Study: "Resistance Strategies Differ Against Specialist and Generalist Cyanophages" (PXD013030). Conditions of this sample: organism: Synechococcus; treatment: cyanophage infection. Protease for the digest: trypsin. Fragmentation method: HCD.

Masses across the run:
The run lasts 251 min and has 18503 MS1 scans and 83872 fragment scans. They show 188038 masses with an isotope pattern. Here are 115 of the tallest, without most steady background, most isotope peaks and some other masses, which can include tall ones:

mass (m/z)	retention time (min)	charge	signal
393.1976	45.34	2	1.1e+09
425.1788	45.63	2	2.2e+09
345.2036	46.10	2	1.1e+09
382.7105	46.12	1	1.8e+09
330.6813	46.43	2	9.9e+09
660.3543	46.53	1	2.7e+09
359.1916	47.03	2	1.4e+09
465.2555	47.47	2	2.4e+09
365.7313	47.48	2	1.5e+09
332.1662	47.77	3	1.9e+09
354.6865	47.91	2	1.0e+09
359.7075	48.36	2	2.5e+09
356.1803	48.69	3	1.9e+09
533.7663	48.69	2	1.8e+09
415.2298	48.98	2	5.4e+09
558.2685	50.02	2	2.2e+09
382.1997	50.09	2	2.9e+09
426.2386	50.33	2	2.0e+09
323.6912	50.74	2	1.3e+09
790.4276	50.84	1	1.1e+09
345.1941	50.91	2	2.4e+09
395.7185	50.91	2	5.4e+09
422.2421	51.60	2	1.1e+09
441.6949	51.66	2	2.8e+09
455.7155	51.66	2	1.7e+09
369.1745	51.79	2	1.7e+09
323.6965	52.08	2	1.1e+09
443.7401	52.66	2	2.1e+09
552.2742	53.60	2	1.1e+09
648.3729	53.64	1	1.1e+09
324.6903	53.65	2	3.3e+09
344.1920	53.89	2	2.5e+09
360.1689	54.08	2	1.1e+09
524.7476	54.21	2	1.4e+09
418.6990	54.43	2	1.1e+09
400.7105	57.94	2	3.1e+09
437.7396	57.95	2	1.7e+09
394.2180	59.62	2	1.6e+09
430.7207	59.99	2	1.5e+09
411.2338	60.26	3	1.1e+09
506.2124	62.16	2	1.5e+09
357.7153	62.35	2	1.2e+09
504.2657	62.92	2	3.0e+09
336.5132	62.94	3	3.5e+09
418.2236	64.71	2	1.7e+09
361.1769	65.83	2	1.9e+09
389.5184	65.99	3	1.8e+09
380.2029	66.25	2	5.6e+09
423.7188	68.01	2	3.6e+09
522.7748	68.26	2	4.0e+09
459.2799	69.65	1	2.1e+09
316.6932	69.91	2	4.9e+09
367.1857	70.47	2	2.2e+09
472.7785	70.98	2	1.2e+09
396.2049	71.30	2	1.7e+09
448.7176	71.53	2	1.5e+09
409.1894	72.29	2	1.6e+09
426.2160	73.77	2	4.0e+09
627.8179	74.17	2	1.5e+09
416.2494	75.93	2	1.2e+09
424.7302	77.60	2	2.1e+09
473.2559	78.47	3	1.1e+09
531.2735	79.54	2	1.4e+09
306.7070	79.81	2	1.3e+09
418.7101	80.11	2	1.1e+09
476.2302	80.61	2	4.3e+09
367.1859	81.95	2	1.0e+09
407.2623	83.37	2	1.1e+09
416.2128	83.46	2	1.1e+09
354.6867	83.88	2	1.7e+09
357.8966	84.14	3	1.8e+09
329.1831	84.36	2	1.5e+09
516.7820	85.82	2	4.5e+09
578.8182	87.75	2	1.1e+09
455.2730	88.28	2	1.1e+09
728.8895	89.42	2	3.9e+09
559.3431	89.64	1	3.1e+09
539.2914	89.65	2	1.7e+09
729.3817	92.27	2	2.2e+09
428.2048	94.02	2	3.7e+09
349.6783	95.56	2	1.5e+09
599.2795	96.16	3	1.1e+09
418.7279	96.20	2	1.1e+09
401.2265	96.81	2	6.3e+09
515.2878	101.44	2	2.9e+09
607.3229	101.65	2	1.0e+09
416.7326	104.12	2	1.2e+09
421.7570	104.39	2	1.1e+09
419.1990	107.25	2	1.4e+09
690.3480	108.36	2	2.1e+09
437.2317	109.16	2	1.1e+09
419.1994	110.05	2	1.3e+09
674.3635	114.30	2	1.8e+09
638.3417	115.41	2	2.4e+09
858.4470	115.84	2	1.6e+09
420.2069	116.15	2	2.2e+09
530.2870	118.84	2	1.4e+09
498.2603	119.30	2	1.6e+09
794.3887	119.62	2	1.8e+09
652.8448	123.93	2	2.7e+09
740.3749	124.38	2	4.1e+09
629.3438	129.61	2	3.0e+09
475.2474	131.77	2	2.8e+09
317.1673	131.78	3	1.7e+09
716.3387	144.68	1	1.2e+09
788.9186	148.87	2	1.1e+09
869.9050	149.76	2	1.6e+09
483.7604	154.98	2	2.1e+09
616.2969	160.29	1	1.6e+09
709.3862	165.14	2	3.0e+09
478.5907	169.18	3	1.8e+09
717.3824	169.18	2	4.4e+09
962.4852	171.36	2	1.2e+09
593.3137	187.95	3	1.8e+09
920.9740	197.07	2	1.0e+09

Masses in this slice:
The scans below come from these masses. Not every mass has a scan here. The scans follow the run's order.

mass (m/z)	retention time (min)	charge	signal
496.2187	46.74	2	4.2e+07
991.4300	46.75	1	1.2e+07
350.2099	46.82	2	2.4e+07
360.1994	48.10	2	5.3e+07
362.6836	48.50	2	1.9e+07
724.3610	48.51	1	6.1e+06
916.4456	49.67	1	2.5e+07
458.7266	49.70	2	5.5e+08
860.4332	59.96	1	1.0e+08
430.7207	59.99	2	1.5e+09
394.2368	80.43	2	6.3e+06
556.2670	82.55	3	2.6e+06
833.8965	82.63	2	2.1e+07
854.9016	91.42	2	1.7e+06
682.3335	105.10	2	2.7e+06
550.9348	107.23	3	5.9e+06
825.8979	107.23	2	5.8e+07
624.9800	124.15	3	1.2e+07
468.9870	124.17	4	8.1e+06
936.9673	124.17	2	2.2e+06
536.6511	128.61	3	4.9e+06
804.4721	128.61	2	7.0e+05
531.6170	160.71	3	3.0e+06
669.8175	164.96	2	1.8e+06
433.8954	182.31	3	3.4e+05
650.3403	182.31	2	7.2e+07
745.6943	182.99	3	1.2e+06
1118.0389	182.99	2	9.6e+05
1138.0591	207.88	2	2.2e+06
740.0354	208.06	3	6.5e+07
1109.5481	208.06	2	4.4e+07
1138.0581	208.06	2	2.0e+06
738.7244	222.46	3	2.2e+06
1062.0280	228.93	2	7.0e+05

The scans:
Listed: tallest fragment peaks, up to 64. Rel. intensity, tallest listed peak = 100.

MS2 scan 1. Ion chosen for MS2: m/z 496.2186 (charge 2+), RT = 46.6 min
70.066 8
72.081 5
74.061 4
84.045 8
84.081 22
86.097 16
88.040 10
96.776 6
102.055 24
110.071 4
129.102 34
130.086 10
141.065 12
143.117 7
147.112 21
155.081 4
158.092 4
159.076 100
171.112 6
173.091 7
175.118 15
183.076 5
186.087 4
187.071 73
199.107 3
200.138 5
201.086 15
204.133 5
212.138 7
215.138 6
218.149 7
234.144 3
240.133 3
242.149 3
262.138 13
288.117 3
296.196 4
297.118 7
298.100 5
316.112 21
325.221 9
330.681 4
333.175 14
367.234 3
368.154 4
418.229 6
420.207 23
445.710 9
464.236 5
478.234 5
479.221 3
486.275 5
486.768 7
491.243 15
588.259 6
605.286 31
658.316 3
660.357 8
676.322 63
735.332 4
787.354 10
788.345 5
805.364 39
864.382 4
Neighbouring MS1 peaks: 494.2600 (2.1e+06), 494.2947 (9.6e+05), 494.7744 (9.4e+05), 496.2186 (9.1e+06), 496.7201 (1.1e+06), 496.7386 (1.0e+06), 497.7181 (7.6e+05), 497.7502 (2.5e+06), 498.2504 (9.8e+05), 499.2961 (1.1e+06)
Proposed sequence: DAEANASADK (confidence 99%)
Ion assignments: 147.11 (y1), 262.14 (y2), 333.18 (y3), 420.21 (y4), 491.24 (y5), 605.29 (y6), 676.32 (y7), 805.36 (y8), 187.07 (b2), 316.11 (b3), 129.10 (y1-H2O), 130.09 (y1-NH3), 588.26 (y6-NH3), 658.32 (y7-H2O), 787.35 (y8-H2O), 788.35 (y8-NH3), 298.10 (b3-H2O), 88.04 (a1), 159.08 (a2), 288.12 (a3), 158.09 (int. AN-CO), 173.09 (int. AE-CO), 183.08 (int. AE-H2O), 186.09 (int. AN), 201.09 (int. AE), 84.05 (immonium E-H2O), 84.08 (immonium K-NH3), 102.06 (immonium E)

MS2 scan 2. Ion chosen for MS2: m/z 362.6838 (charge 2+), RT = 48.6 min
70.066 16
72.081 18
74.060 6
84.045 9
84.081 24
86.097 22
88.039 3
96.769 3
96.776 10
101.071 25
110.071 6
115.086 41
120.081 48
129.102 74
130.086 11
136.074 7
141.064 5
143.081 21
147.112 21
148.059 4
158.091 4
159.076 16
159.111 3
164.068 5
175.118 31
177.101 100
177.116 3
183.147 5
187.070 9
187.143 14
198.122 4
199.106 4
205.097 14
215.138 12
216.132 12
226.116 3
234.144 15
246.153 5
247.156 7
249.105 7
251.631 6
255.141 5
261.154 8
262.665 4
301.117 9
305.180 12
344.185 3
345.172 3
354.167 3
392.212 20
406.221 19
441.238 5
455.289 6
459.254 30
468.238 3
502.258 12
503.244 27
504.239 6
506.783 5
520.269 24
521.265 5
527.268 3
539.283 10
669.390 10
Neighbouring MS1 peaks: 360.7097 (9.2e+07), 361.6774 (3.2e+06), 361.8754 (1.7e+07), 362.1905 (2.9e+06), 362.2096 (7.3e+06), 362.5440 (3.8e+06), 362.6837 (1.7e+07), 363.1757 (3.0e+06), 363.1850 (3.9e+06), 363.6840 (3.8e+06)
Proposed sequence: GFQSASK (confidence 90%)
Ion assignments: 147.11 (y1), 234.14 (y2), 305.18 (y3), 392.21 (y4), 520.27 (y5), 205.10 (b2), 129.10 (y1-H2O), 130.09 (y1-NH3), 216.13 (y2-H2O), 502.26 (y5-H2O), 503.24 (y5-NH3), 251.63 (y5-H2O++), 177.10 (a2), 354.17 (precursor-NH3++), 84.05 (immonium Q-NH3), 84.08 (immonium K-NH3), 101.07 (immonium Q), 120.08 (immonium F)

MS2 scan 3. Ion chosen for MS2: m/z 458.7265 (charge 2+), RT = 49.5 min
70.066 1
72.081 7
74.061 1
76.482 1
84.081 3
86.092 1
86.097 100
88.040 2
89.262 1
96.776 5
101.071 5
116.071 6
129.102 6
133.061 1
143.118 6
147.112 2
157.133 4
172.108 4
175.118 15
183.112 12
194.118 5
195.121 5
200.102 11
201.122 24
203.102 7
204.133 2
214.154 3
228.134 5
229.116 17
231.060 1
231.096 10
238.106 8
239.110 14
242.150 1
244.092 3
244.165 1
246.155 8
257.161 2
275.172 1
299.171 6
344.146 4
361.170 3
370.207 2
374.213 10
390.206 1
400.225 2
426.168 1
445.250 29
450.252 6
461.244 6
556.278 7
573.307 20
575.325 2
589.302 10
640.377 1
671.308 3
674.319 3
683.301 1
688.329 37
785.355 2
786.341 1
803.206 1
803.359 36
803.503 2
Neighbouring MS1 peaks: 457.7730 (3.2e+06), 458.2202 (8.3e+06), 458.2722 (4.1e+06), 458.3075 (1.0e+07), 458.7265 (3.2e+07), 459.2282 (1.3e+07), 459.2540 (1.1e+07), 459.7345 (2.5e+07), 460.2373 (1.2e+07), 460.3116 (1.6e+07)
Proposed sequence: LDDQAQAR (confidence 99%)
Ion assignments: 175.12 (y1), 246.16 (y2), 374.21 (y3), 445.25 (y4), 573.31 (y5), 688.33 (y6), 803.36 (y7), 229.12 (b2), 344.15 (b3), 556.28 (y5-NH3), 785.36 (y7-H2O), 786.34 (y7-NH3), 201.12 (a2), 172.11 (int. QA-CO), 200.10 (int. QA), 231.06 (int. DD), 244.09 (int. DQ), 86.10 (immonium L/I), 88.04 (immonium D), 101.07 (immonium Q)

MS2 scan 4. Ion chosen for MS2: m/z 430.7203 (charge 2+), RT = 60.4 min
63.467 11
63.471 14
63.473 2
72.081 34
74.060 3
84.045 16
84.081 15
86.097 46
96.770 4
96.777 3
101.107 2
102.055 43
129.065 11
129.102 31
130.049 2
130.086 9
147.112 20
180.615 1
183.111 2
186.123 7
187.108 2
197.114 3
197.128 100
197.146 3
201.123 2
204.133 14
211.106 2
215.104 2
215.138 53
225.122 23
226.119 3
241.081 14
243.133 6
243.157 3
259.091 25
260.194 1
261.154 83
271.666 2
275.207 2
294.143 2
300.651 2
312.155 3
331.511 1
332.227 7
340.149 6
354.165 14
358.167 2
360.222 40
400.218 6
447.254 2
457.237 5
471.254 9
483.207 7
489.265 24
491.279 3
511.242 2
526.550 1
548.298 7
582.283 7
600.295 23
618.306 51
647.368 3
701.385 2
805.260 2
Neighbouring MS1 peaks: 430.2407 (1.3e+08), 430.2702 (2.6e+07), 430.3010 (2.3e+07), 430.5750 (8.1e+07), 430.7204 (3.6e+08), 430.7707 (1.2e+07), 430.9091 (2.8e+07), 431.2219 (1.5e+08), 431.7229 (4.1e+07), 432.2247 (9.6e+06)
Proposed sequence: EIEEVGGK (confidence 99%)
Ion assignments: 147.11 (y1), 204.13 (y2), 261.15 (y3), 360.22 (y4), 180.62 (y4++), 489.27 (y5), 618.31 (y6), 243.13 (b2), 129.10 (y1-H2O), 130.09 (y1-NH3), 186.12 (y2-H2O), 187.11 (y2-NH3), 471.25 (y5-H2O), 300.65 (y6-H2O++), 225.12 (b2-H2O), 354.17 (b3-H2O), 483.21 (b4-H2O), 102.06 (a1), 215.14 (a2), 241.08 (int. EE-H2O), 259.09 (int. EE), 72.08 (immonium V), 84.05 (immonium E-H2O), 84.08 (immonium K-NH3), 86.10 (immonium L/I), 101.11 (immonium K)

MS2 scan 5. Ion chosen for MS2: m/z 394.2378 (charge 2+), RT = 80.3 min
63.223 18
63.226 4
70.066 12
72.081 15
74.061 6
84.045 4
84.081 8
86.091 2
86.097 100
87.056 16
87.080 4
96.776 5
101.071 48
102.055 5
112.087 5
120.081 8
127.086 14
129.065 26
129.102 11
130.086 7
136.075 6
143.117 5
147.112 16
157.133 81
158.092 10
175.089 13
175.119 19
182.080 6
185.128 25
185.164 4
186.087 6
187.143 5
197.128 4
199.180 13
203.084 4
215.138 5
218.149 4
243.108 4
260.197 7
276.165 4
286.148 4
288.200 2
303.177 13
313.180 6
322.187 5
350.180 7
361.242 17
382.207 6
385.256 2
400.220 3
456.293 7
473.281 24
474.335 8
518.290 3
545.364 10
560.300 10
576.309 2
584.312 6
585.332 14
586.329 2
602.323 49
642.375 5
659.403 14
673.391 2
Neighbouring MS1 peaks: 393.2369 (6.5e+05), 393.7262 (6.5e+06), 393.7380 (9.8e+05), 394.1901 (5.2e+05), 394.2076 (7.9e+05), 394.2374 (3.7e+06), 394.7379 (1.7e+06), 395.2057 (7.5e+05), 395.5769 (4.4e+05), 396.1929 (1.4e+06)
Proposed sequence: GANAITLK (confidence 99%)
Ion assignments: 147.11 (y1), 260.20 (y2), 361.24 (y3), 545.36 (y5), 659.40 (y6), 129.07 (b2), 243.11 (b3), 129.10 (y1-H2O), 130.09 (y1-NH3), 642.38 (y6-NH3), 101.07 (a2), 400.22 (int. NAIT), 74.06 (immonium T), 84.08 (immonium K-NH3), 86.10 (immonium L/I), 87.06 (immonium N)

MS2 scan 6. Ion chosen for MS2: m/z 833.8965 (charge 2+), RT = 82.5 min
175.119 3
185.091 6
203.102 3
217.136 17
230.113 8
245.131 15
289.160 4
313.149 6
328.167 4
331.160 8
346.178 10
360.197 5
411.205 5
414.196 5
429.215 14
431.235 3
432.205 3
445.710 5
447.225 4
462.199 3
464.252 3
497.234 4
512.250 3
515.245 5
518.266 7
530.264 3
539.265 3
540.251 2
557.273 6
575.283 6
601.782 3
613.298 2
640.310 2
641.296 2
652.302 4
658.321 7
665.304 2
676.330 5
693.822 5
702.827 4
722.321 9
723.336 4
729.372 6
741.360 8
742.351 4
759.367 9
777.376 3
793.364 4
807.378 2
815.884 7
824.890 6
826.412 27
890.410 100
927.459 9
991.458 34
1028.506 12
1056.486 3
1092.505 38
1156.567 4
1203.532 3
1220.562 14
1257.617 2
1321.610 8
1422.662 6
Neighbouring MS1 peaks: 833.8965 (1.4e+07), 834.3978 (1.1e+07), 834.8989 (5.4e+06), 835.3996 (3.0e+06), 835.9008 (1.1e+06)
Proposed sequence: MLTTQTTPAGM[Oxidation]SAANR (confidence 99%)
Ion assignments: 175.12 (y1), 289.16 (y2), 360.20 (y3), 431.24 (y4), 518.27 (y5), 665.30 (y6), 722.32 (y7), 793.36 (y8), 890.41 (y9), 445.71 (y9++), 991.46 (y10), 1092.51 (y11), 1220.56 (y12), 1321.61 (y13), 1422.66 (y14), 245.13 (b2), 346.18 (b3), 447.23 (b4), 575.28 (b5), 676.33 (b6), 777.38 (b7), 826.41 (y9-CH4SO), 1028.51 (y11-CH4SO), 1156.57 (y12-CH4SO), 1203.53 (y12-NH3), 601.78 (y12-H2O++), 1257.62 (y13-CH4SO), 652.30 (y13-H2O++), 702.83 (y14-H2O++), 328.17 (b3-H2O), 429.22 (b4-H2O), 557.27 (b5-H2O), 658.32 (b6-H2O), 759.37 (b7-H2O), 927.46 (b9-H2O), 217.14 (a2), 824.89 (precursor-H2O++), 185.09 (int. TT-H2O), 203.10 (int. TT), 230.11 (int. TQ), 313.15 (int. TTQ-H2O), 331.16 (int. TTQ), 432.21 (int. TTQT)

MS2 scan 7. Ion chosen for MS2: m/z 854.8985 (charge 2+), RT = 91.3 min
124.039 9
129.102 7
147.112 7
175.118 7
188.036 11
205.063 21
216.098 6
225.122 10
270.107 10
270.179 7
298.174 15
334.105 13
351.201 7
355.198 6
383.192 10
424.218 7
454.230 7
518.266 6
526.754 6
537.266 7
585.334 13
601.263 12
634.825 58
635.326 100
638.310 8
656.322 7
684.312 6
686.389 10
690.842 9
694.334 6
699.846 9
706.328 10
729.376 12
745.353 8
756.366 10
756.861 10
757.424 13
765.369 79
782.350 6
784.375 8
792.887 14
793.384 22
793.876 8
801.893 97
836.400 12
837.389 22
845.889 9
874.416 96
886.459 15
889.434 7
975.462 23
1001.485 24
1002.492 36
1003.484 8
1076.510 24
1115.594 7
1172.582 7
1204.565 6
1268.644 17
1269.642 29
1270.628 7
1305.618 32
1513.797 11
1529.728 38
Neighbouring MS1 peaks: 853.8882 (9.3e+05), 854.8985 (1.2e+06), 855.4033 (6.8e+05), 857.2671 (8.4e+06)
Proposed sequence: [Acetyl]-M[Oxidation]LTTQTTPAGMSAANR (confidence 99%)
Ion assignments: 175.12 (y1), 518.27 (y5), 706.33 (y7), 874.42 (y9), 975.46 (y10), 1076.51 (y11), 1204.57 (y12), 1305.62 (y13), 845.89 (precursor-H2O++)

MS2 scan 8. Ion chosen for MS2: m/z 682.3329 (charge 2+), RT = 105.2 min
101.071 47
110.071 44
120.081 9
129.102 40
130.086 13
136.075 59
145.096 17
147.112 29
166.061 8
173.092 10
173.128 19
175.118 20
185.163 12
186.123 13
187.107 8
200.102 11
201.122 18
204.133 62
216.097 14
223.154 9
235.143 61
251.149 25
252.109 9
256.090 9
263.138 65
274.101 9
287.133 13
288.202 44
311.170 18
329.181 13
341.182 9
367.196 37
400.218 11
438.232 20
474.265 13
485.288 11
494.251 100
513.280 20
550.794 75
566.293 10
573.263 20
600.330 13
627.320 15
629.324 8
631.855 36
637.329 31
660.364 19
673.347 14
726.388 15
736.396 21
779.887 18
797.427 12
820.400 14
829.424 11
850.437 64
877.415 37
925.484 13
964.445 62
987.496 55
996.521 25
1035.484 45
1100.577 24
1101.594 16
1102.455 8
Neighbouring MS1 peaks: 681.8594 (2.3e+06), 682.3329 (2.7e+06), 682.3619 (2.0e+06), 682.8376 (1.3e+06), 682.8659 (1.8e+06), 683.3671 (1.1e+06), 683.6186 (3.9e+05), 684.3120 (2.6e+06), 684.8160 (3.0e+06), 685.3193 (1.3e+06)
Proposed sequence: LSQASGC[Carbamidomethyl]SVADLR (confidence 99%)
Ion assignments: 175.12 (y1), 288.20 (y2), 474.27 (y4), 660.36 (y6), 820.40 (y7), 877.42 (y8), 964.45 (y9), 1035.48 (y10), 201.12 (b2), 329.18 (b3), 400.22 (b4), 311.17 (b3-H2O), 173.13 (a2), 216.10 (int. ASG), 287.13 (int. SQA), 101.07 (immonium Q)

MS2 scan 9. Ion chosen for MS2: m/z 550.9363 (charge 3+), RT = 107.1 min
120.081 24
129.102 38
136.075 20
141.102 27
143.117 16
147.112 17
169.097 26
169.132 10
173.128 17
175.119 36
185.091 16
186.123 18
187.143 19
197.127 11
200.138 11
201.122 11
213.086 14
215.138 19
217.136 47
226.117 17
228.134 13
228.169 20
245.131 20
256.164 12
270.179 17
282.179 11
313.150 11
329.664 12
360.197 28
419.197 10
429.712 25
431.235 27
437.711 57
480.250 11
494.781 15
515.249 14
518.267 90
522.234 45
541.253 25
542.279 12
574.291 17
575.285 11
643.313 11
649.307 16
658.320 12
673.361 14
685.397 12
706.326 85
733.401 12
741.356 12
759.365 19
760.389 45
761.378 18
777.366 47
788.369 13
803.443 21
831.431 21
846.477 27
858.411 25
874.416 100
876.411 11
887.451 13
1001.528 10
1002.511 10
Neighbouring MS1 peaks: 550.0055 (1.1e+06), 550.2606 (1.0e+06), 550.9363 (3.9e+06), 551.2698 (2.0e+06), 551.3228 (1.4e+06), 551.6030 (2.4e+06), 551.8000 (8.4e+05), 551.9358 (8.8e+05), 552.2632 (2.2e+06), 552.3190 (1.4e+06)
Against scan 6, the neutral mass is about 15.99 Da lighter. Shared peaks include scan 6's b2, b5, y1, y3, y4 and y5. Shifted by that mass, divided by the ion's charge: scan 6's y6 to 649.31, y7 to 706.33, y9 to 874.42, y9++ to 437.71.
Proposed sequence: MLTTQTTPAGMSAANR (confidence 99%)
Ion assignments: 175.12 (y1), 360.20 (y3), 431.24 (y4), 518.27 (y5), 649.31 (y6), 706.33 (y7), 874.42 (y9), 437.71 (y9++), 760.39 (y15++), 245.13 (b2), 575.29 (b5), 658.32 (b6-H2O), 759.37 (b7-H2O), 217.14 (a2), 141.10 (int. PA-CO), 169.10 (int. PA), 187.14 (int. LT-CO), 197.13 (int. LT-H2O), 215.14 (int. LT), 226.12 (int. PAG)

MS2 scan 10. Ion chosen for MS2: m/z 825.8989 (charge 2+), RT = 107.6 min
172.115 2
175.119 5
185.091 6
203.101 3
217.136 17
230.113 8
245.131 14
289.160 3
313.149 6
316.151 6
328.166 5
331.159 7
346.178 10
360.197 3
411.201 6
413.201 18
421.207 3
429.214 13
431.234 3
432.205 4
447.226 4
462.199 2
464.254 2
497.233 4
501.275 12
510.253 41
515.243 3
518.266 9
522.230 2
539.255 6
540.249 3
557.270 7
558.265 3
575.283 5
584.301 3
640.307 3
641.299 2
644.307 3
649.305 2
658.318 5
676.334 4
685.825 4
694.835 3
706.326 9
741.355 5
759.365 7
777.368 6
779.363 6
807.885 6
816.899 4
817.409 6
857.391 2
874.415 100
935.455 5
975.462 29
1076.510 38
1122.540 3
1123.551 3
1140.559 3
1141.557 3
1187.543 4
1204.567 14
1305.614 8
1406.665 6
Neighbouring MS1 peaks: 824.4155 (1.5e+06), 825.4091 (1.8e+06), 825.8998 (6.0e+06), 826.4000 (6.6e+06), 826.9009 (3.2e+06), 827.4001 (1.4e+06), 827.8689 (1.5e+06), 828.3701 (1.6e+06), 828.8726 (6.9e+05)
Same neutral mass as scan 9, at another charge. The peaks in common include scan 9's b5, y1, y3, y4, y5, y6, y7 and y9.
Proposed sequence: MLTTQTTPAGMSAANR (confidence 99%)
Ion assignments: 175.12 (y1), 289.16 (y2), 360.20 (y3), 431.23 (y4), 518.27 (y5), 649.31 (y6), 706.33 (y7), 874.42 (y9), 975.46 (y10), 1076.51 (y11), 1204.57 (y12), 1305.61 (y13), 1406.67 (y14), 245.13 (b2), 346.18 (b3), 447.23 (b4), 575.28 (b5), 676.33 (b6), 1187.54 (y12-NH3), 644.31 (y13-H2O++), 694.84 (y14-H2O++), 328.17 (b3-H2O), 429.21 (b4-H2O), 557.27 (b5-H2O), 658.32 (b6-H2O), 759.37 (b7-H2O), 217.14 (a2), 185.09 (int. TT-H2O), 203.10 (int. TT), 230.11 (int. TQ), 313.15 (int. TTQ-H2O), 331.16 (int. TTQ), 432.21 (int. TTQT)

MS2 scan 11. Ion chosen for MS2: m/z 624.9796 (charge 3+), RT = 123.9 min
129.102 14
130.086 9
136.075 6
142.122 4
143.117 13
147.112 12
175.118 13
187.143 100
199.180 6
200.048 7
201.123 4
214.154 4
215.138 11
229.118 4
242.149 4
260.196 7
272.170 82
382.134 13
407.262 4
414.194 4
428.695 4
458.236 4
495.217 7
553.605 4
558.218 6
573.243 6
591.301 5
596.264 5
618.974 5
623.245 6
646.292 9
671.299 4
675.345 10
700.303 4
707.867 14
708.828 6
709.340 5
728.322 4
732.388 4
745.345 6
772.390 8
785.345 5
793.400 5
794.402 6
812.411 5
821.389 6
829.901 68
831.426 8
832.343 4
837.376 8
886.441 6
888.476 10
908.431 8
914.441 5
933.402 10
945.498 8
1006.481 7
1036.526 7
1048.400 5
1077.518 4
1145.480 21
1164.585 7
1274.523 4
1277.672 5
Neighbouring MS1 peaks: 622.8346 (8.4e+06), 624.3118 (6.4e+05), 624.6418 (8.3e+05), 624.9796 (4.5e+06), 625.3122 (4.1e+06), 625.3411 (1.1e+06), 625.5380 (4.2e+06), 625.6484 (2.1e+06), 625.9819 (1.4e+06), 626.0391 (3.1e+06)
Proposed sequence: TIDEHIQKDQEEFLK (confidence 99%)
Ion assignments: 147.11 (y1), 260.20 (y2), 407.26 (y3), 793.40 (y6), 908.43 (y7), 1036.53 (y8), 1164.59 (y9), 1277.67 (y10), 707.87 (y11++), 772.39 (y12++), 829.90 (y13++), 553.61 (y13+++), 886.44 (y14++), 591.30 (y14+++), 215.14 (b2), 596.26 (b5), 129.10 (y1-H2O), 130.09 (y1-NH3), 821.39 (y13-NH3++), 187.14 (a2), 618.97 (precursor-H2O+++), 201.12 (int. ID-CO), 214.15 (int. IQ-CO), 229.12 (int. ID), 242.15 (int. IQ), 382.13 (int. DEH), 495.22 (int. IDEH)

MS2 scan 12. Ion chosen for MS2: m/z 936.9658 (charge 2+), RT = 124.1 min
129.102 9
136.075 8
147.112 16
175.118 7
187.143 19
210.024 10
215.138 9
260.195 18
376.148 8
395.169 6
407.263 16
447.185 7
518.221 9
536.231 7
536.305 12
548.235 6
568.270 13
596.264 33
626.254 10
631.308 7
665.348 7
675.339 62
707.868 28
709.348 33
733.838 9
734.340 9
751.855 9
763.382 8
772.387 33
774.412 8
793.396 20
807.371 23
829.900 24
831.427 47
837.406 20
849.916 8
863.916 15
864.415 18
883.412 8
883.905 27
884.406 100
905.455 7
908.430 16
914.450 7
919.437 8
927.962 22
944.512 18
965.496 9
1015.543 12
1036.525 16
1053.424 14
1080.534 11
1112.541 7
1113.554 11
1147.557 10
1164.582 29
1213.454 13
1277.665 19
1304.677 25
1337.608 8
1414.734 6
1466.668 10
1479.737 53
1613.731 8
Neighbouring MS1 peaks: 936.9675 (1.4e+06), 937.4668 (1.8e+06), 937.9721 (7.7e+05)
Same neutral mass as scan 11, at another charge and at about the same time. Recurring here: scan 11's y3, y7, y8, y9, y10, y11++, y12++ and y13++.
Proposed sequence: TIDEHIQKDQEEFLK (confidence 99%)
Ion assignments: 147.11 (y1), 260.20 (y2), 407.26 (y3), 536.31 (y4), 665.35 (y5), 908.43 (y7), 1036.53 (y8), 1164.58 (y9), 1277.67 (y10), 1414.73 (y11), 707.87 (y11++), 772.39 (y12++), 829.90 (y13++), 215.14 (b2), 596.26 (b5), 709.35 (b6), 837.41 (b7), 965.50 (b8), 1080.53 (b9), 1466.67 (b12), 733.84 (b12++), 1613.73 (b13), 807.37 (b13++), 863.92 (b14++), 129.10 (y1-H2O), 1147.56 (y9-NH3), 763.38 (y12-H2O++), 187.14 (a2), 568.27 (a5), 927.96 (precursor-H2O++), 734.34 (b12++ 13C), 864.42 (b14++ 13C)

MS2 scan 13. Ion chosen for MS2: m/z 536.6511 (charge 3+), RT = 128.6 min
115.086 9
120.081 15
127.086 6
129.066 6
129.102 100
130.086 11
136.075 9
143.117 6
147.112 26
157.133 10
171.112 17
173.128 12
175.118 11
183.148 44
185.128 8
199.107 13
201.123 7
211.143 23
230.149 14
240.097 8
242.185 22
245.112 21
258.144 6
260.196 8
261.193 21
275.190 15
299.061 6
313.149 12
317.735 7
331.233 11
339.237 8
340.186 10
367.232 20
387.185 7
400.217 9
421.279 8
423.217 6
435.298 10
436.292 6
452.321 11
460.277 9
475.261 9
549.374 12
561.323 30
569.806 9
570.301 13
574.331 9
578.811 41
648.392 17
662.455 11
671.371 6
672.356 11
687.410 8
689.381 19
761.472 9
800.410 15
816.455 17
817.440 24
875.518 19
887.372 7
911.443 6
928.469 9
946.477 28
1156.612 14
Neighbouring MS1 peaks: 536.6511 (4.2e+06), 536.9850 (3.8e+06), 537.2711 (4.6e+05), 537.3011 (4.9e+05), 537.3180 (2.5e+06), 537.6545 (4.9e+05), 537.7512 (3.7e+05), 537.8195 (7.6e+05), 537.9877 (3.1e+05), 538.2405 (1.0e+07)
Proposed sequence: LKPLPIEQQTEAIK (confidence 99%)
Ion assignments: 147.11 (y1), 260.20 (y2), 331.23 (y3), 460.28 (y4), 561.32 (y5), 689.38 (y6), 817.44 (y7), 946.48 (y8), 1156.61 (y10), 578.81 (y10++), 242.19 (b2), 339.24 (b3), 452.32 (b4), 549.37 (b5), 275.19 (b5++), 662.46 (b6), 129.10 (y1-H2O), 130.09 (y1-NH3), 671.37 (y6-H2O), 672.36 (y6-NH3), 800.41 (y7-NH3), 400.22 (y7-H2O++), 928.47 (y8-H2O), 569.81 (y10-H2O++), 570.30 (y10-NH3++), 435.30 (b4-NH3), 157.13 (int. AI-CO), 183.15 (int. PL-CO), 185.13 (int. AI), 211.14 (int. PL), 340.19 (int. PIE), 421.28 (int. PLPI), 436.29 (int. KPLP)

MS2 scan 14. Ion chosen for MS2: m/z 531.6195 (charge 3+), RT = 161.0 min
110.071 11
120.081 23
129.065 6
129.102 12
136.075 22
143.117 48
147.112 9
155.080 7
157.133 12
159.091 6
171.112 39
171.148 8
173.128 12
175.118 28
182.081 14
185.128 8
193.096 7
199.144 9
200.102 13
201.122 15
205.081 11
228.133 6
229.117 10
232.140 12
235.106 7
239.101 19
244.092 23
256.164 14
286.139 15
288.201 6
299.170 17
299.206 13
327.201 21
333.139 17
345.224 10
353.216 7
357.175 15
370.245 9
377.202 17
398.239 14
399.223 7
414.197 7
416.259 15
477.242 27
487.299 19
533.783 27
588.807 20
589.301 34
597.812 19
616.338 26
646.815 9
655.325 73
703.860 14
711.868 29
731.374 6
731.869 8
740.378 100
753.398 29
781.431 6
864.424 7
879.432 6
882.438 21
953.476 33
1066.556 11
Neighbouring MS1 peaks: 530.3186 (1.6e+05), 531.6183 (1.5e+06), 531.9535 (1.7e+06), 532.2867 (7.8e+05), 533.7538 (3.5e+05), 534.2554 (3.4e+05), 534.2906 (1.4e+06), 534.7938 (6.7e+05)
Proposed sequence: LGLDQLAEHEAALGR (confidence 99%)
Ion assignments: 175.12 (y1), 232.14 (y2), 345.22 (y3), 416.26 (y4), 487.30 (y5), 616.34 (y6), 753.40 (y7), 377.20 (y7++), 882.44 (y8), 953.48 (y9), 477.24 (y9++), 1066.56 (y10), 533.78 (y10++), 597.81 (y11++), 655.33 (y12++), 711.87 (y13++), 740.38 (y14++), 171.11 (b2), 399.22 (b4), 864.42 (y8-H2O), 588.81 (y11-H2O++), 646.82 (y12-NH3++), 731.37 (y14-H2O++), 731.87 (y14-NH3++), 143.12 (a2), 157.13 (int. LA-CO), 185.13 (int. LA), 201.12 (int. LD-CO), 229.12 (int. LD), 244.09 (int. DQ), 256.16 (int. AAL), 286.14 (int. GLD), 357.18 (int. LDQ), 414.20 (int. GLDQ), 110.07 (immonium H)

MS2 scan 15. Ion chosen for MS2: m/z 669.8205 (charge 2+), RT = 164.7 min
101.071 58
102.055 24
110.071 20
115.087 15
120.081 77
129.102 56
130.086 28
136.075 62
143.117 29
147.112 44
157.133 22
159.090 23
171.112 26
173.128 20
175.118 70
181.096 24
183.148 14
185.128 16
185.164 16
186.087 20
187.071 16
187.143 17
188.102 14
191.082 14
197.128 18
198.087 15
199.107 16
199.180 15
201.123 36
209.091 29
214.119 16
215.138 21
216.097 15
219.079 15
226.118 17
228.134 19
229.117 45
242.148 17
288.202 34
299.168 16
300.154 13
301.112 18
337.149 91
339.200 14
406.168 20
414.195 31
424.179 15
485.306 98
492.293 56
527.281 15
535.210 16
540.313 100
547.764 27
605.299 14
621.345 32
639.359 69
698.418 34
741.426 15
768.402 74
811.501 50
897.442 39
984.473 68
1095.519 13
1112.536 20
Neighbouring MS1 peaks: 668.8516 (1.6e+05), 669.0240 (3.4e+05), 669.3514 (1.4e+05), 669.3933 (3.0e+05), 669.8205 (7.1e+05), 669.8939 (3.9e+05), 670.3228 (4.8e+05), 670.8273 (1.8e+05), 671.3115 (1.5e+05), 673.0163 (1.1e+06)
Proposed sequence: EPQSEEFGFLR (confidence 99%)
Ion assignments: 175.12 (y1), 288.20 (y2), 492.29 (y4), 639.36 (y5), 768.40 (y6), 897.44 (y7), 984.47 (y8), 1112.54 (y9), 605.30 (y10++), 1095.52 (y9-NH3), 547.76 (y9-H2O++), 209.09 (b2-H2O), 337.15 (b3-H2O), 424.18 (b4-H2O), 102.06 (a1), 199.11 (a2), 101.07 (immonium Q), 120.08 (immonium F)

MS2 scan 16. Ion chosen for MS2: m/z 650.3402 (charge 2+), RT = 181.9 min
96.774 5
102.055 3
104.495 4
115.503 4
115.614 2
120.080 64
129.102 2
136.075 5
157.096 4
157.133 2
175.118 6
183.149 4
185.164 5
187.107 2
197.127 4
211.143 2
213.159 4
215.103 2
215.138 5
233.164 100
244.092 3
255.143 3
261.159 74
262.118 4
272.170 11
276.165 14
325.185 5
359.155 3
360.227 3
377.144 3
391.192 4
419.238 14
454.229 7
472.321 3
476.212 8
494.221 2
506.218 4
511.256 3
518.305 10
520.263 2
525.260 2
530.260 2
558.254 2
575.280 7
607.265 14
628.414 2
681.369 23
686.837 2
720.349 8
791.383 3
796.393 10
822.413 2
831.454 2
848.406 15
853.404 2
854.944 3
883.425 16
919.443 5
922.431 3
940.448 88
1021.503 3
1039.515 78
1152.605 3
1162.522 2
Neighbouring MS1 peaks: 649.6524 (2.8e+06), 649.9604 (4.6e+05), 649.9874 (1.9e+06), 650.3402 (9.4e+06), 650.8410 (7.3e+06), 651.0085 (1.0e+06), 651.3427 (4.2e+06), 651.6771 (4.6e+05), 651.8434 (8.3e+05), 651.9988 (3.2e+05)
Proposed sequence: FLVGSDYVFPR (confidence 99%)
Ion assignments: 175.12 (y1), 272.17 (y2), 419.24 (y3), 518.31 (y4), 681.37 (y5), 796.39 (y6), 883.43 (y7), 940.45 (y8), 1039.52 (y9), 520.26 (y9++), 1152.61 (y10), 261.16 (b2), 360.23 (b3), 255.14 (y2-NH3), 922.43 (y8-H2O), 1021.50 (y9-H2O), 511.26 (y9-H2O++), 233.16 (a2), 129.10 (int. VG-CO), 157.10 (int. VG), 185.16 (int. LV-CO), 213.16 (int. LV), 359.16 (int. VGSD), 120.08 (immonium F), 136.08 (immonium Y)

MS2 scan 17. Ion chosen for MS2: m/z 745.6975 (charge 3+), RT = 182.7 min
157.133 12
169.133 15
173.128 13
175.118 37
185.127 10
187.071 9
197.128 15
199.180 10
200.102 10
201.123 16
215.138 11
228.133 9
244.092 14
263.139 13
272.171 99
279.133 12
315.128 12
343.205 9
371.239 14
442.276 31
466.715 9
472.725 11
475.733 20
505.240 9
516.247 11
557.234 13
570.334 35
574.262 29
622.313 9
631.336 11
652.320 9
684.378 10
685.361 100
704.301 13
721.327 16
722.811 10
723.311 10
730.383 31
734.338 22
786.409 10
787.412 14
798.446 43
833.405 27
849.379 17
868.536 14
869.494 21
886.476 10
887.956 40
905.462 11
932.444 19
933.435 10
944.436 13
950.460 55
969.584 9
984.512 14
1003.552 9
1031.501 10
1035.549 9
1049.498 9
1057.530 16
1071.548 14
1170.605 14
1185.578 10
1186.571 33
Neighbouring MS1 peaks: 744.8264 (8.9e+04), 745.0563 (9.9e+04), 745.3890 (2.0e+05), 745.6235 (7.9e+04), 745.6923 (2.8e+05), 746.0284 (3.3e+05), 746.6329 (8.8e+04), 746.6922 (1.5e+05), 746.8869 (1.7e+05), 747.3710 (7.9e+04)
Proposed sequence: AAGM[Oxidation]NLFQTVDSDALN[Deamidated]QAVPR (confidence 99%)
Ion assignments: 175.12 (y1), 272.17 (y2), 371.24 (y3), 442.28 (y4), 570.33 (y5), 685.36 (y6), 798.45 (y7), 869.49 (y8), 984.51 (y9), 1071.55 (y10), 1186.57 (y11), 887.96 (y16++), 200.10 (b3), 574.26 (b6), 721.33 (b7), 849.38 (b8), 1049.50 (b10), 557.23 (b6-NH3), 704.30 (b7-NH3), 1031.50 (b10-H2O), 157.13 (int. AL-CO), 169.13 (int. VP-CO), 173.13 (int. TV-CO), 185.13 (int. AL), 187.07 (int. DA), 197.13 (int. VP), 201.12 (int. TV), 228.13 (int. NL), 244.09 (int. N[Deamidated]Q), 315.13 (int. N[Deamidated]QA)

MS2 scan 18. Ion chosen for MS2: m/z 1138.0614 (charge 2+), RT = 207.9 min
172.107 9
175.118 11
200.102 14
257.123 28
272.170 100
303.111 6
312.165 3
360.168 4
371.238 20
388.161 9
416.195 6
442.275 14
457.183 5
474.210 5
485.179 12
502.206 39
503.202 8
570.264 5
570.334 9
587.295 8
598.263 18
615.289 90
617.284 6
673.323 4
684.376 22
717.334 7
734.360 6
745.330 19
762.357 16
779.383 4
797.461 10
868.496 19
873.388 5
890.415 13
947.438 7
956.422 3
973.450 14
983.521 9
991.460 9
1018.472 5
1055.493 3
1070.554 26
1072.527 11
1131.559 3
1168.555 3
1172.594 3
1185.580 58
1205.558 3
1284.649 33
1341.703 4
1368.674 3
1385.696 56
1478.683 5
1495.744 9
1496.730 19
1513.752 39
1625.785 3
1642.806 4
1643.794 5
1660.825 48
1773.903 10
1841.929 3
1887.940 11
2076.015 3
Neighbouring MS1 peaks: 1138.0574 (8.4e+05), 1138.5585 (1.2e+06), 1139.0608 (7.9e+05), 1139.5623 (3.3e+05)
Proposed sequence: [Carbamidomethyl]-AAGMNLFQTVDSDALNQAVPR (confidence 35%)
Ion assignments: 175.12 (y1), 272.17 (y2), 371.24 (y3), 442.28 (y4), 570.33 (y5), 684.38 (y6), 797.46 (y7), 868.50 (y8), 983.52 (y9), 1070.55 (y10), 1185.58 (y11), 1284.65 (y12), 1385.70 (y13), 1513.75 (y14), 1660.83 (y15), 1773.90 (y16), 1887.94 (y17), 2076.02 (y19), 200.10 (b2), 257.12 (b3), 388.16 (b4), 502.21 (b5), 615.29 (b6), 762.36 (b7), 890.42 (b8), 991.46 (b9), 1205.56 (b11), 1168.56 (y11-NH3), 1368.67 (y13-NH3), 1495.74 (y14-H2O), 1496.73 (y14-NH3), 1642.81 (y15-H2O), 1643.79 (y15-NH3), 485.18 (b5-NH3), 598.26 (b6-NH3), 745.33 (b7-NH3), 873.39 (b8-NH3), 973.45 (b9-H2O), 1072.53 (b10-H2O), 172.11 (a2), 360.17 (a4), 474.21 (a5), 587.30 (a6), 734.36 (a7), 303.11 (int. GMN), 416.20 (int. GMNL)

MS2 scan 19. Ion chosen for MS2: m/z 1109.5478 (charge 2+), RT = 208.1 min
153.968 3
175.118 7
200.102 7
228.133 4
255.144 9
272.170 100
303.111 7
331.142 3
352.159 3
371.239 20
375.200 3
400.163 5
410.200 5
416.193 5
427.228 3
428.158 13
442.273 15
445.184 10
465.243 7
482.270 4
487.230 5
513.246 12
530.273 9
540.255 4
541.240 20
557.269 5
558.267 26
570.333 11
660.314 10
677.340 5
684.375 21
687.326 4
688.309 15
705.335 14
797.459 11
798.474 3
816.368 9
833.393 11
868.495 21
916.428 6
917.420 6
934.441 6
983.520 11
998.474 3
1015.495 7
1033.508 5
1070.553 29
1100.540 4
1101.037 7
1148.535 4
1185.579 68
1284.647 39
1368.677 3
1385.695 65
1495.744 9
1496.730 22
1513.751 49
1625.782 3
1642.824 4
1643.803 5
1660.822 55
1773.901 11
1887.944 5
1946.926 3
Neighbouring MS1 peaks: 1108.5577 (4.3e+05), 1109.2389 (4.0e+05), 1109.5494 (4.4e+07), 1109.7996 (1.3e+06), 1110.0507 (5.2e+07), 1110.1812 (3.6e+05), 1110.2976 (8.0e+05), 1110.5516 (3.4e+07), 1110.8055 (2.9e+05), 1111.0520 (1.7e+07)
Against scan 17, this peptide measures about 16.99 Da lighter. Shared peaks include that scan's b3, y1, y2, y3, y4 and y5.
Proposed sequence: AAGMNLFQTVDSDALNQAVPR (confidence 99%)
Ion assignments: 175.12 (y1), 272.17 (y2), 371.24 (y3), 442.27 (y4), 570.33 (y5), 684.38 (y6), 797.46 (y7), 868.50 (y8), 983.52 (y9), 1070.55 (y10), 1185.58 (y11), 1284.65 (y12), 1385.70 (y13), 1513.75 (y14), 1660.82 (y15), 1773.90 (y16), 1887.94 (y17), 200.10 (b3), 331.14 (b4), 445.18 (b5), 558.27 (b6), 705.34 (b7), 833.39 (b8), 934.44 (b9), 1033.51 (b10), 1148.54 (b11), 1946.93 (b19), 255.14 (y2-NH3), 1368.68 (y13-NH3), 1495.74 (y14-H2O), 1496.73 (y14-NH3), 1643.80 (y15-NH3), 428.16 (b5-NH3), 540.26 (b6-H2O), 541.24 (b6-NH3), 687.33 (b7-H2O), 688.31 (b7-NH3), 816.37 (b8-NH3), 916.43 (b9-H2O), 917.42 (b9-NH3), 1015.50 (b10-H2O), 530.27 (a6), 677.34 (a7), 1100.54 (precursor-H2O++), 1101.04 (precursor-NH3++), 228.13 (int. NL), 303.11 (int. GMN), 375.20 (int. NLF), 416.19 (int. GMNL), 427.23 (int. ALNQ)

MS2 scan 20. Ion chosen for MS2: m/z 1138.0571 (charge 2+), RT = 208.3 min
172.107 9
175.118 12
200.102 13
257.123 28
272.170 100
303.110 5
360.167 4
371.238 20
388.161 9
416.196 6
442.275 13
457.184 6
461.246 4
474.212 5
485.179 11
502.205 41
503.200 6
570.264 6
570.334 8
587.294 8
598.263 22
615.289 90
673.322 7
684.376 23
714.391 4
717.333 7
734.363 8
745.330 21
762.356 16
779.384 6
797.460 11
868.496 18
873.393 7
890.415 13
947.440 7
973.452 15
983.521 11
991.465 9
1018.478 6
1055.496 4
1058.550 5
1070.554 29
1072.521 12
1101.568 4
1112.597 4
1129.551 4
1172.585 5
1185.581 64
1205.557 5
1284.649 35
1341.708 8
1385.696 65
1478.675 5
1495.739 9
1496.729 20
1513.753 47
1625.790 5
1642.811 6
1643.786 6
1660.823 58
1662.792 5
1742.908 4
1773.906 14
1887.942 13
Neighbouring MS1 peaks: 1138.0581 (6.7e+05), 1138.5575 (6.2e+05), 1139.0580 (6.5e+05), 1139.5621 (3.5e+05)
Proposed sequence: [Carbamidomethyl]-AAGMNLFQTVDSDALNQAVPR (confidence 35%)
Ion assignments: 175.12 (y1), 272.17 (y2), 371.24 (y3), 442.28 (y4), 570.33 (y5), 684.38 (y6), 797.46 (y7), 868.50 (y8), 983.52 (y9), 1070.55 (y10), 1185.58 (y11), 1284.65 (y12), 1385.70 (y13), 1513.75 (y14), 1660.82 (y15), 1773.91 (y16), 1887.94 (y17), 200.10 (b2), 257.12 (b3), 388.16 (b4), 502.21 (b5), 615.29 (b6), 762.36 (b7), 890.42 (b8), 991.47 (b9), 1205.56 (b11), 1495.74 (y14-H2O), 1496.73 (y14-NH3), 1642.81 (y15-H2O), 1643.79 (y15-NH3), 485.18 (b5-NH3), 598.26 (b6-NH3), 745.33 (b7-NH3), 873.39 (b8-NH3), 973.45 (b9-H2O), 1072.52 (b10-H2O), 172.11 (a2), 360.17 (a4), 474.21 (a5), 587.29 (a6), 734.36 (a7), 1129.55 (precursor-NH3++), 303.11 (int. GMN), 416.20 (int. GMNL)

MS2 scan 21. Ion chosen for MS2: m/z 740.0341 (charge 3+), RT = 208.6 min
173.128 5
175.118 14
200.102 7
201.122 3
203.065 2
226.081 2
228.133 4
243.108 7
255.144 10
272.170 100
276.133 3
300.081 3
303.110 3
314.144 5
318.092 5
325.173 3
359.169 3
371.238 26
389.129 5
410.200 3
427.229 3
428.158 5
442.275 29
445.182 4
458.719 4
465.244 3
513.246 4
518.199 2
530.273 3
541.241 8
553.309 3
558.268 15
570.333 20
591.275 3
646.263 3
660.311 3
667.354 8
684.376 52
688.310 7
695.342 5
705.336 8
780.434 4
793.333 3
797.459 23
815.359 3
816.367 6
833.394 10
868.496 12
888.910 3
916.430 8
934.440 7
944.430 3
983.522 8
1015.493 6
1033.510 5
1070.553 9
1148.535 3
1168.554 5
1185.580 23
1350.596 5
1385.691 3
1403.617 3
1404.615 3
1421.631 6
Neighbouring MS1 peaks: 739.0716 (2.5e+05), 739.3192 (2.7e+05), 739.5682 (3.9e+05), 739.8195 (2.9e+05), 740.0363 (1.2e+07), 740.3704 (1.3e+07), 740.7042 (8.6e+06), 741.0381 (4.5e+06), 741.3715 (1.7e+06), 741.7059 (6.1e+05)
Same neutral mass as scan 19, in a different charge state and at about the same time. The peaks in common include scan 19's y5, y6, y7, y8, y9, y10, y11 and y13.
Proposed sequence: AAGMNLFQTVDSDALNQAVPR (confidence 99%)
Ion assignments: 175.12 (y1), 272.17 (y2), 371.24 (y3), 442.28 (y4), 570.33 (y5), 684.38 (y6), 797.46 (y7), 868.50 (y8), 983.52 (y9), 1070.55 (y10), 1185.58 (y11), 1385.69 (y13), 200.10 (b3), 445.18 (b5), 558.27 (b6), 705.34 (b7), 833.39 (b8), 934.44 (b9), 1033.51 (b10), 1148.54 (b11), 1350.60 (b13), 1421.63 (b14), 255.14 (y2-NH3), 553.31 (y5-NH3), 667.35 (y6-NH3), 780.43 (y7-NH3), 1168.55 (y11-NH3), 428.16 (b5-NH3), 541.24 (b6-NH3), 688.31 (b7-NH3), 816.37 (b8-NH3), 916.43 (b9-H2O), 1015.49 (b10-H2O), 1403.62 (b14-H2O), 1404.62 (b14-NH3), 530.27 (a6), 173.13 (int. TV-CO), 201.12 (int. TV), 203.07 (int. DS), 228.13 (int. NL), 243.11 (int. NQ), 276.13 (int. FQ), 300.08 (int. DSD-H2O), 303.11 (int. GMN), 314.14 (int. NQA), 318.09 (int. DSD), 389.13 (int. DSDA), 427.23 (int. ALNQ)

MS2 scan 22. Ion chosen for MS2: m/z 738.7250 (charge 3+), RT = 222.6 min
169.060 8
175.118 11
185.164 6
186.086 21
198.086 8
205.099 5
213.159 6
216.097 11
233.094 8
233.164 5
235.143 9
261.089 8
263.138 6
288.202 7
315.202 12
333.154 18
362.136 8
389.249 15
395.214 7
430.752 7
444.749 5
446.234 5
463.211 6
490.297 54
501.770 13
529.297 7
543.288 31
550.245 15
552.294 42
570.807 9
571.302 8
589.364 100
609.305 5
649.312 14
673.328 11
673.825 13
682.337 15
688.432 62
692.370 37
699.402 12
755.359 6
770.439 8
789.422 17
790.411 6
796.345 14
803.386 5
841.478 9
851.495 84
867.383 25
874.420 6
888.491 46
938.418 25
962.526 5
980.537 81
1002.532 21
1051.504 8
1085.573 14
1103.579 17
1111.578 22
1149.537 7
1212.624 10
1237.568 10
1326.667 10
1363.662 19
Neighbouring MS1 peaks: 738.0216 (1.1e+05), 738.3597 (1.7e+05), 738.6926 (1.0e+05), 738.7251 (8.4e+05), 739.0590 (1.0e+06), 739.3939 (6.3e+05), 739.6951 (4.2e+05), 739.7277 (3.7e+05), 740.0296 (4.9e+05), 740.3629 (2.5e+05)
Proposed sequence: VLLHNDPVNTMEYVVTTLR (confidence 99%)
Ion assignments: 175.12 (y1), 288.20 (y2), 389.25 (y3), 490.30 (y4), 589.36 (y5), 688.43 (y6), 851.50 (y7), 980.54 (y8), 1111.58 (y9), 1212.62 (y10), 1326.67 (y11), 213.16 (b2), 692.37 (b6), 789.42 (b7), 395.21 (b7++), 888.49 (b8), 444.75 (b8++), 1002.53 (b9), 501.77 (b9++), 1103.58 (b10), 552.29 (b10++), 1363.66 (b12), 682.34 (b12++), 962.53 (y8-H2O), 1085.57 (b10-H2O), 543.29 (b10-H2O++), 609.31 (b11-NH3++), 673.33 (b12-H2O++), 673.83 (b12-NH3++), 755.36 (b13-NH3++), 185.16 (a2), 198.09 (int. NT-H2O), 205.10 (int. TM-CO), 216.10 (int. NT), 233.09 (int. TM), 235.14 (int. YV-CO), 261.09 (int. ME), 263.14 (int. YV), 362.14 (int. TME)

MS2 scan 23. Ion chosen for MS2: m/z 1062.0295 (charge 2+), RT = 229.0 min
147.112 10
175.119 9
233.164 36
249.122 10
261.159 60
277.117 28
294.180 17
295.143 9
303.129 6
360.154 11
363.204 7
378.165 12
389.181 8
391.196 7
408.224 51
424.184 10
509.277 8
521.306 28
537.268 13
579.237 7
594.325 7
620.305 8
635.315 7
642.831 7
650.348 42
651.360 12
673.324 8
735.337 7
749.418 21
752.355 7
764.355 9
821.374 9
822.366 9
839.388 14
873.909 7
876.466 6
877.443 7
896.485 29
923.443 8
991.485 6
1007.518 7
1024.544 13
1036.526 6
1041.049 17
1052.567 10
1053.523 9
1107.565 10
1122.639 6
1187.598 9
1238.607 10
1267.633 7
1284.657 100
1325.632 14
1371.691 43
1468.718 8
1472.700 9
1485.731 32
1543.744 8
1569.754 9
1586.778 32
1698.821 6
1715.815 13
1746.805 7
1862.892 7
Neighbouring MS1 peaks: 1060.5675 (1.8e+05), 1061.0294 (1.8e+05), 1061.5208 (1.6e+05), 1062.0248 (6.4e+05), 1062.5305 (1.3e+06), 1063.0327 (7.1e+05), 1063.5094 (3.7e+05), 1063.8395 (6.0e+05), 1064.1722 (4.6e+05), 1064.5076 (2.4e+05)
Proposed sequence: LFFETNSPYQFVELNFK (confidence 99%)
Ion assignments: 147.11 (y1), 294.18 (y2), 521.31 (y4), 650.35 (y5), 749.42 (y6), 896.49 (y7), 1024.54 (y8), 1187.60 (y9), 1284.66 (y10), 642.83 (y10++), 1371.69 (y11), 1485.73 (y12), 1586.78 (y13), 1862.89 (y15), 261.16 (b2), 408.22 (b3), 537.27 (b4), 752.36 (b6), 839.39 (b7), 1715.82 (b14), 391.20 (y3-NH3), 1007.52 (y8-NH3), 1267.63 (y10-NH3), 1569.75 (y13-NH3), 620.31 (b5-H2O), 735.34 (b6-NH3), 821.37 (b7-H2O), 822.37 (b7-NH3), 233.16 (a2), 509.28 (a4), 249.12 (int. FE-CO), 277.12 (int. FE), 295.14 (int. FF), 303.13 (int. TNS), 360.15 (int. FET-H2O), 378.17 (int. FET), 389.18 (int. PYQ), 424.18 (int. FFE), 635.32 (int. PYQFV), 764.36 (int. PYQFVE)

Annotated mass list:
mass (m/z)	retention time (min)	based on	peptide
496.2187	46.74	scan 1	DAEANASADK
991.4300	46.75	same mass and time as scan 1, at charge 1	DAEANASADK
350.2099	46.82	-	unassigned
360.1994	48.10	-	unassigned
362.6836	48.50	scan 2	GFQSASK
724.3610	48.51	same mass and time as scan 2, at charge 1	GFQSASK
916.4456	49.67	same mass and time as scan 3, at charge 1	LDDQAQAR
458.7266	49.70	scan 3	LDDQAQAR
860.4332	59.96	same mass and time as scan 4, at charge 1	EIEEVGGK
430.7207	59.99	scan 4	EIEEVGGK
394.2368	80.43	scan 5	GANAITLK
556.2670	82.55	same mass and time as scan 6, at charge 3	MLTTQTTPAGM[Oxidation]SAANR
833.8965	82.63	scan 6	MLTTQTTPAGM[Oxidation]SAANR
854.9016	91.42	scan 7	[Acetyl]-M[Oxidation]LTTQTTPAGMSAANR
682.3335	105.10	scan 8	LSQASGC[Carbamidomethyl]SVADLR
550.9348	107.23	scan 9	MLTTQTTPAGMSAANR
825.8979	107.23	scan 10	MLTTQTTPAGMSAANR
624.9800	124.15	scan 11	TIDEHIQKDQEEFLK
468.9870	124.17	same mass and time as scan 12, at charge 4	TIDEHIQKDQEEFLK
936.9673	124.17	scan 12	TIDEHIQKDQEEFLK
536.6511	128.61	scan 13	LKPLPIEQQTEAIK
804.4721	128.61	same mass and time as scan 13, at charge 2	LKPLPIEQQTEAIK
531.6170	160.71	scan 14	LGLDQLAEHEAALGR
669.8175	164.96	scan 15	EPQSEEFGFLR
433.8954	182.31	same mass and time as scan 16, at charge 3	FLVGSDYVFPR
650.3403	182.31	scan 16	FLVGSDYVFPR
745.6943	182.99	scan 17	AAGM[Oxidation]NLFQTVDSDALN[Deamidated]QAVPR
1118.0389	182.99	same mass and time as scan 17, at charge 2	AAGM[Oxidation]NLFQTVDSDALN[Deamidated]QAVPR
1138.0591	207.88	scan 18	[Carbamidomethyl]-AAGMNLFQTVDSDALNQAVPR (only a guess)
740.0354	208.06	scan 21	AAGMNLFQTVDSDALNQAVPR
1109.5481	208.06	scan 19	AAGMNLFQTVDSDALNQAVPR
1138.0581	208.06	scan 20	[Carbamidomethyl]-AAGMNLFQTVDSDALNQAVPR (only a guess)
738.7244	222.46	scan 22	VLLHNDPVNTMEYVVTTLR
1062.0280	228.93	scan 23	LFFETNSPYQFVELNFK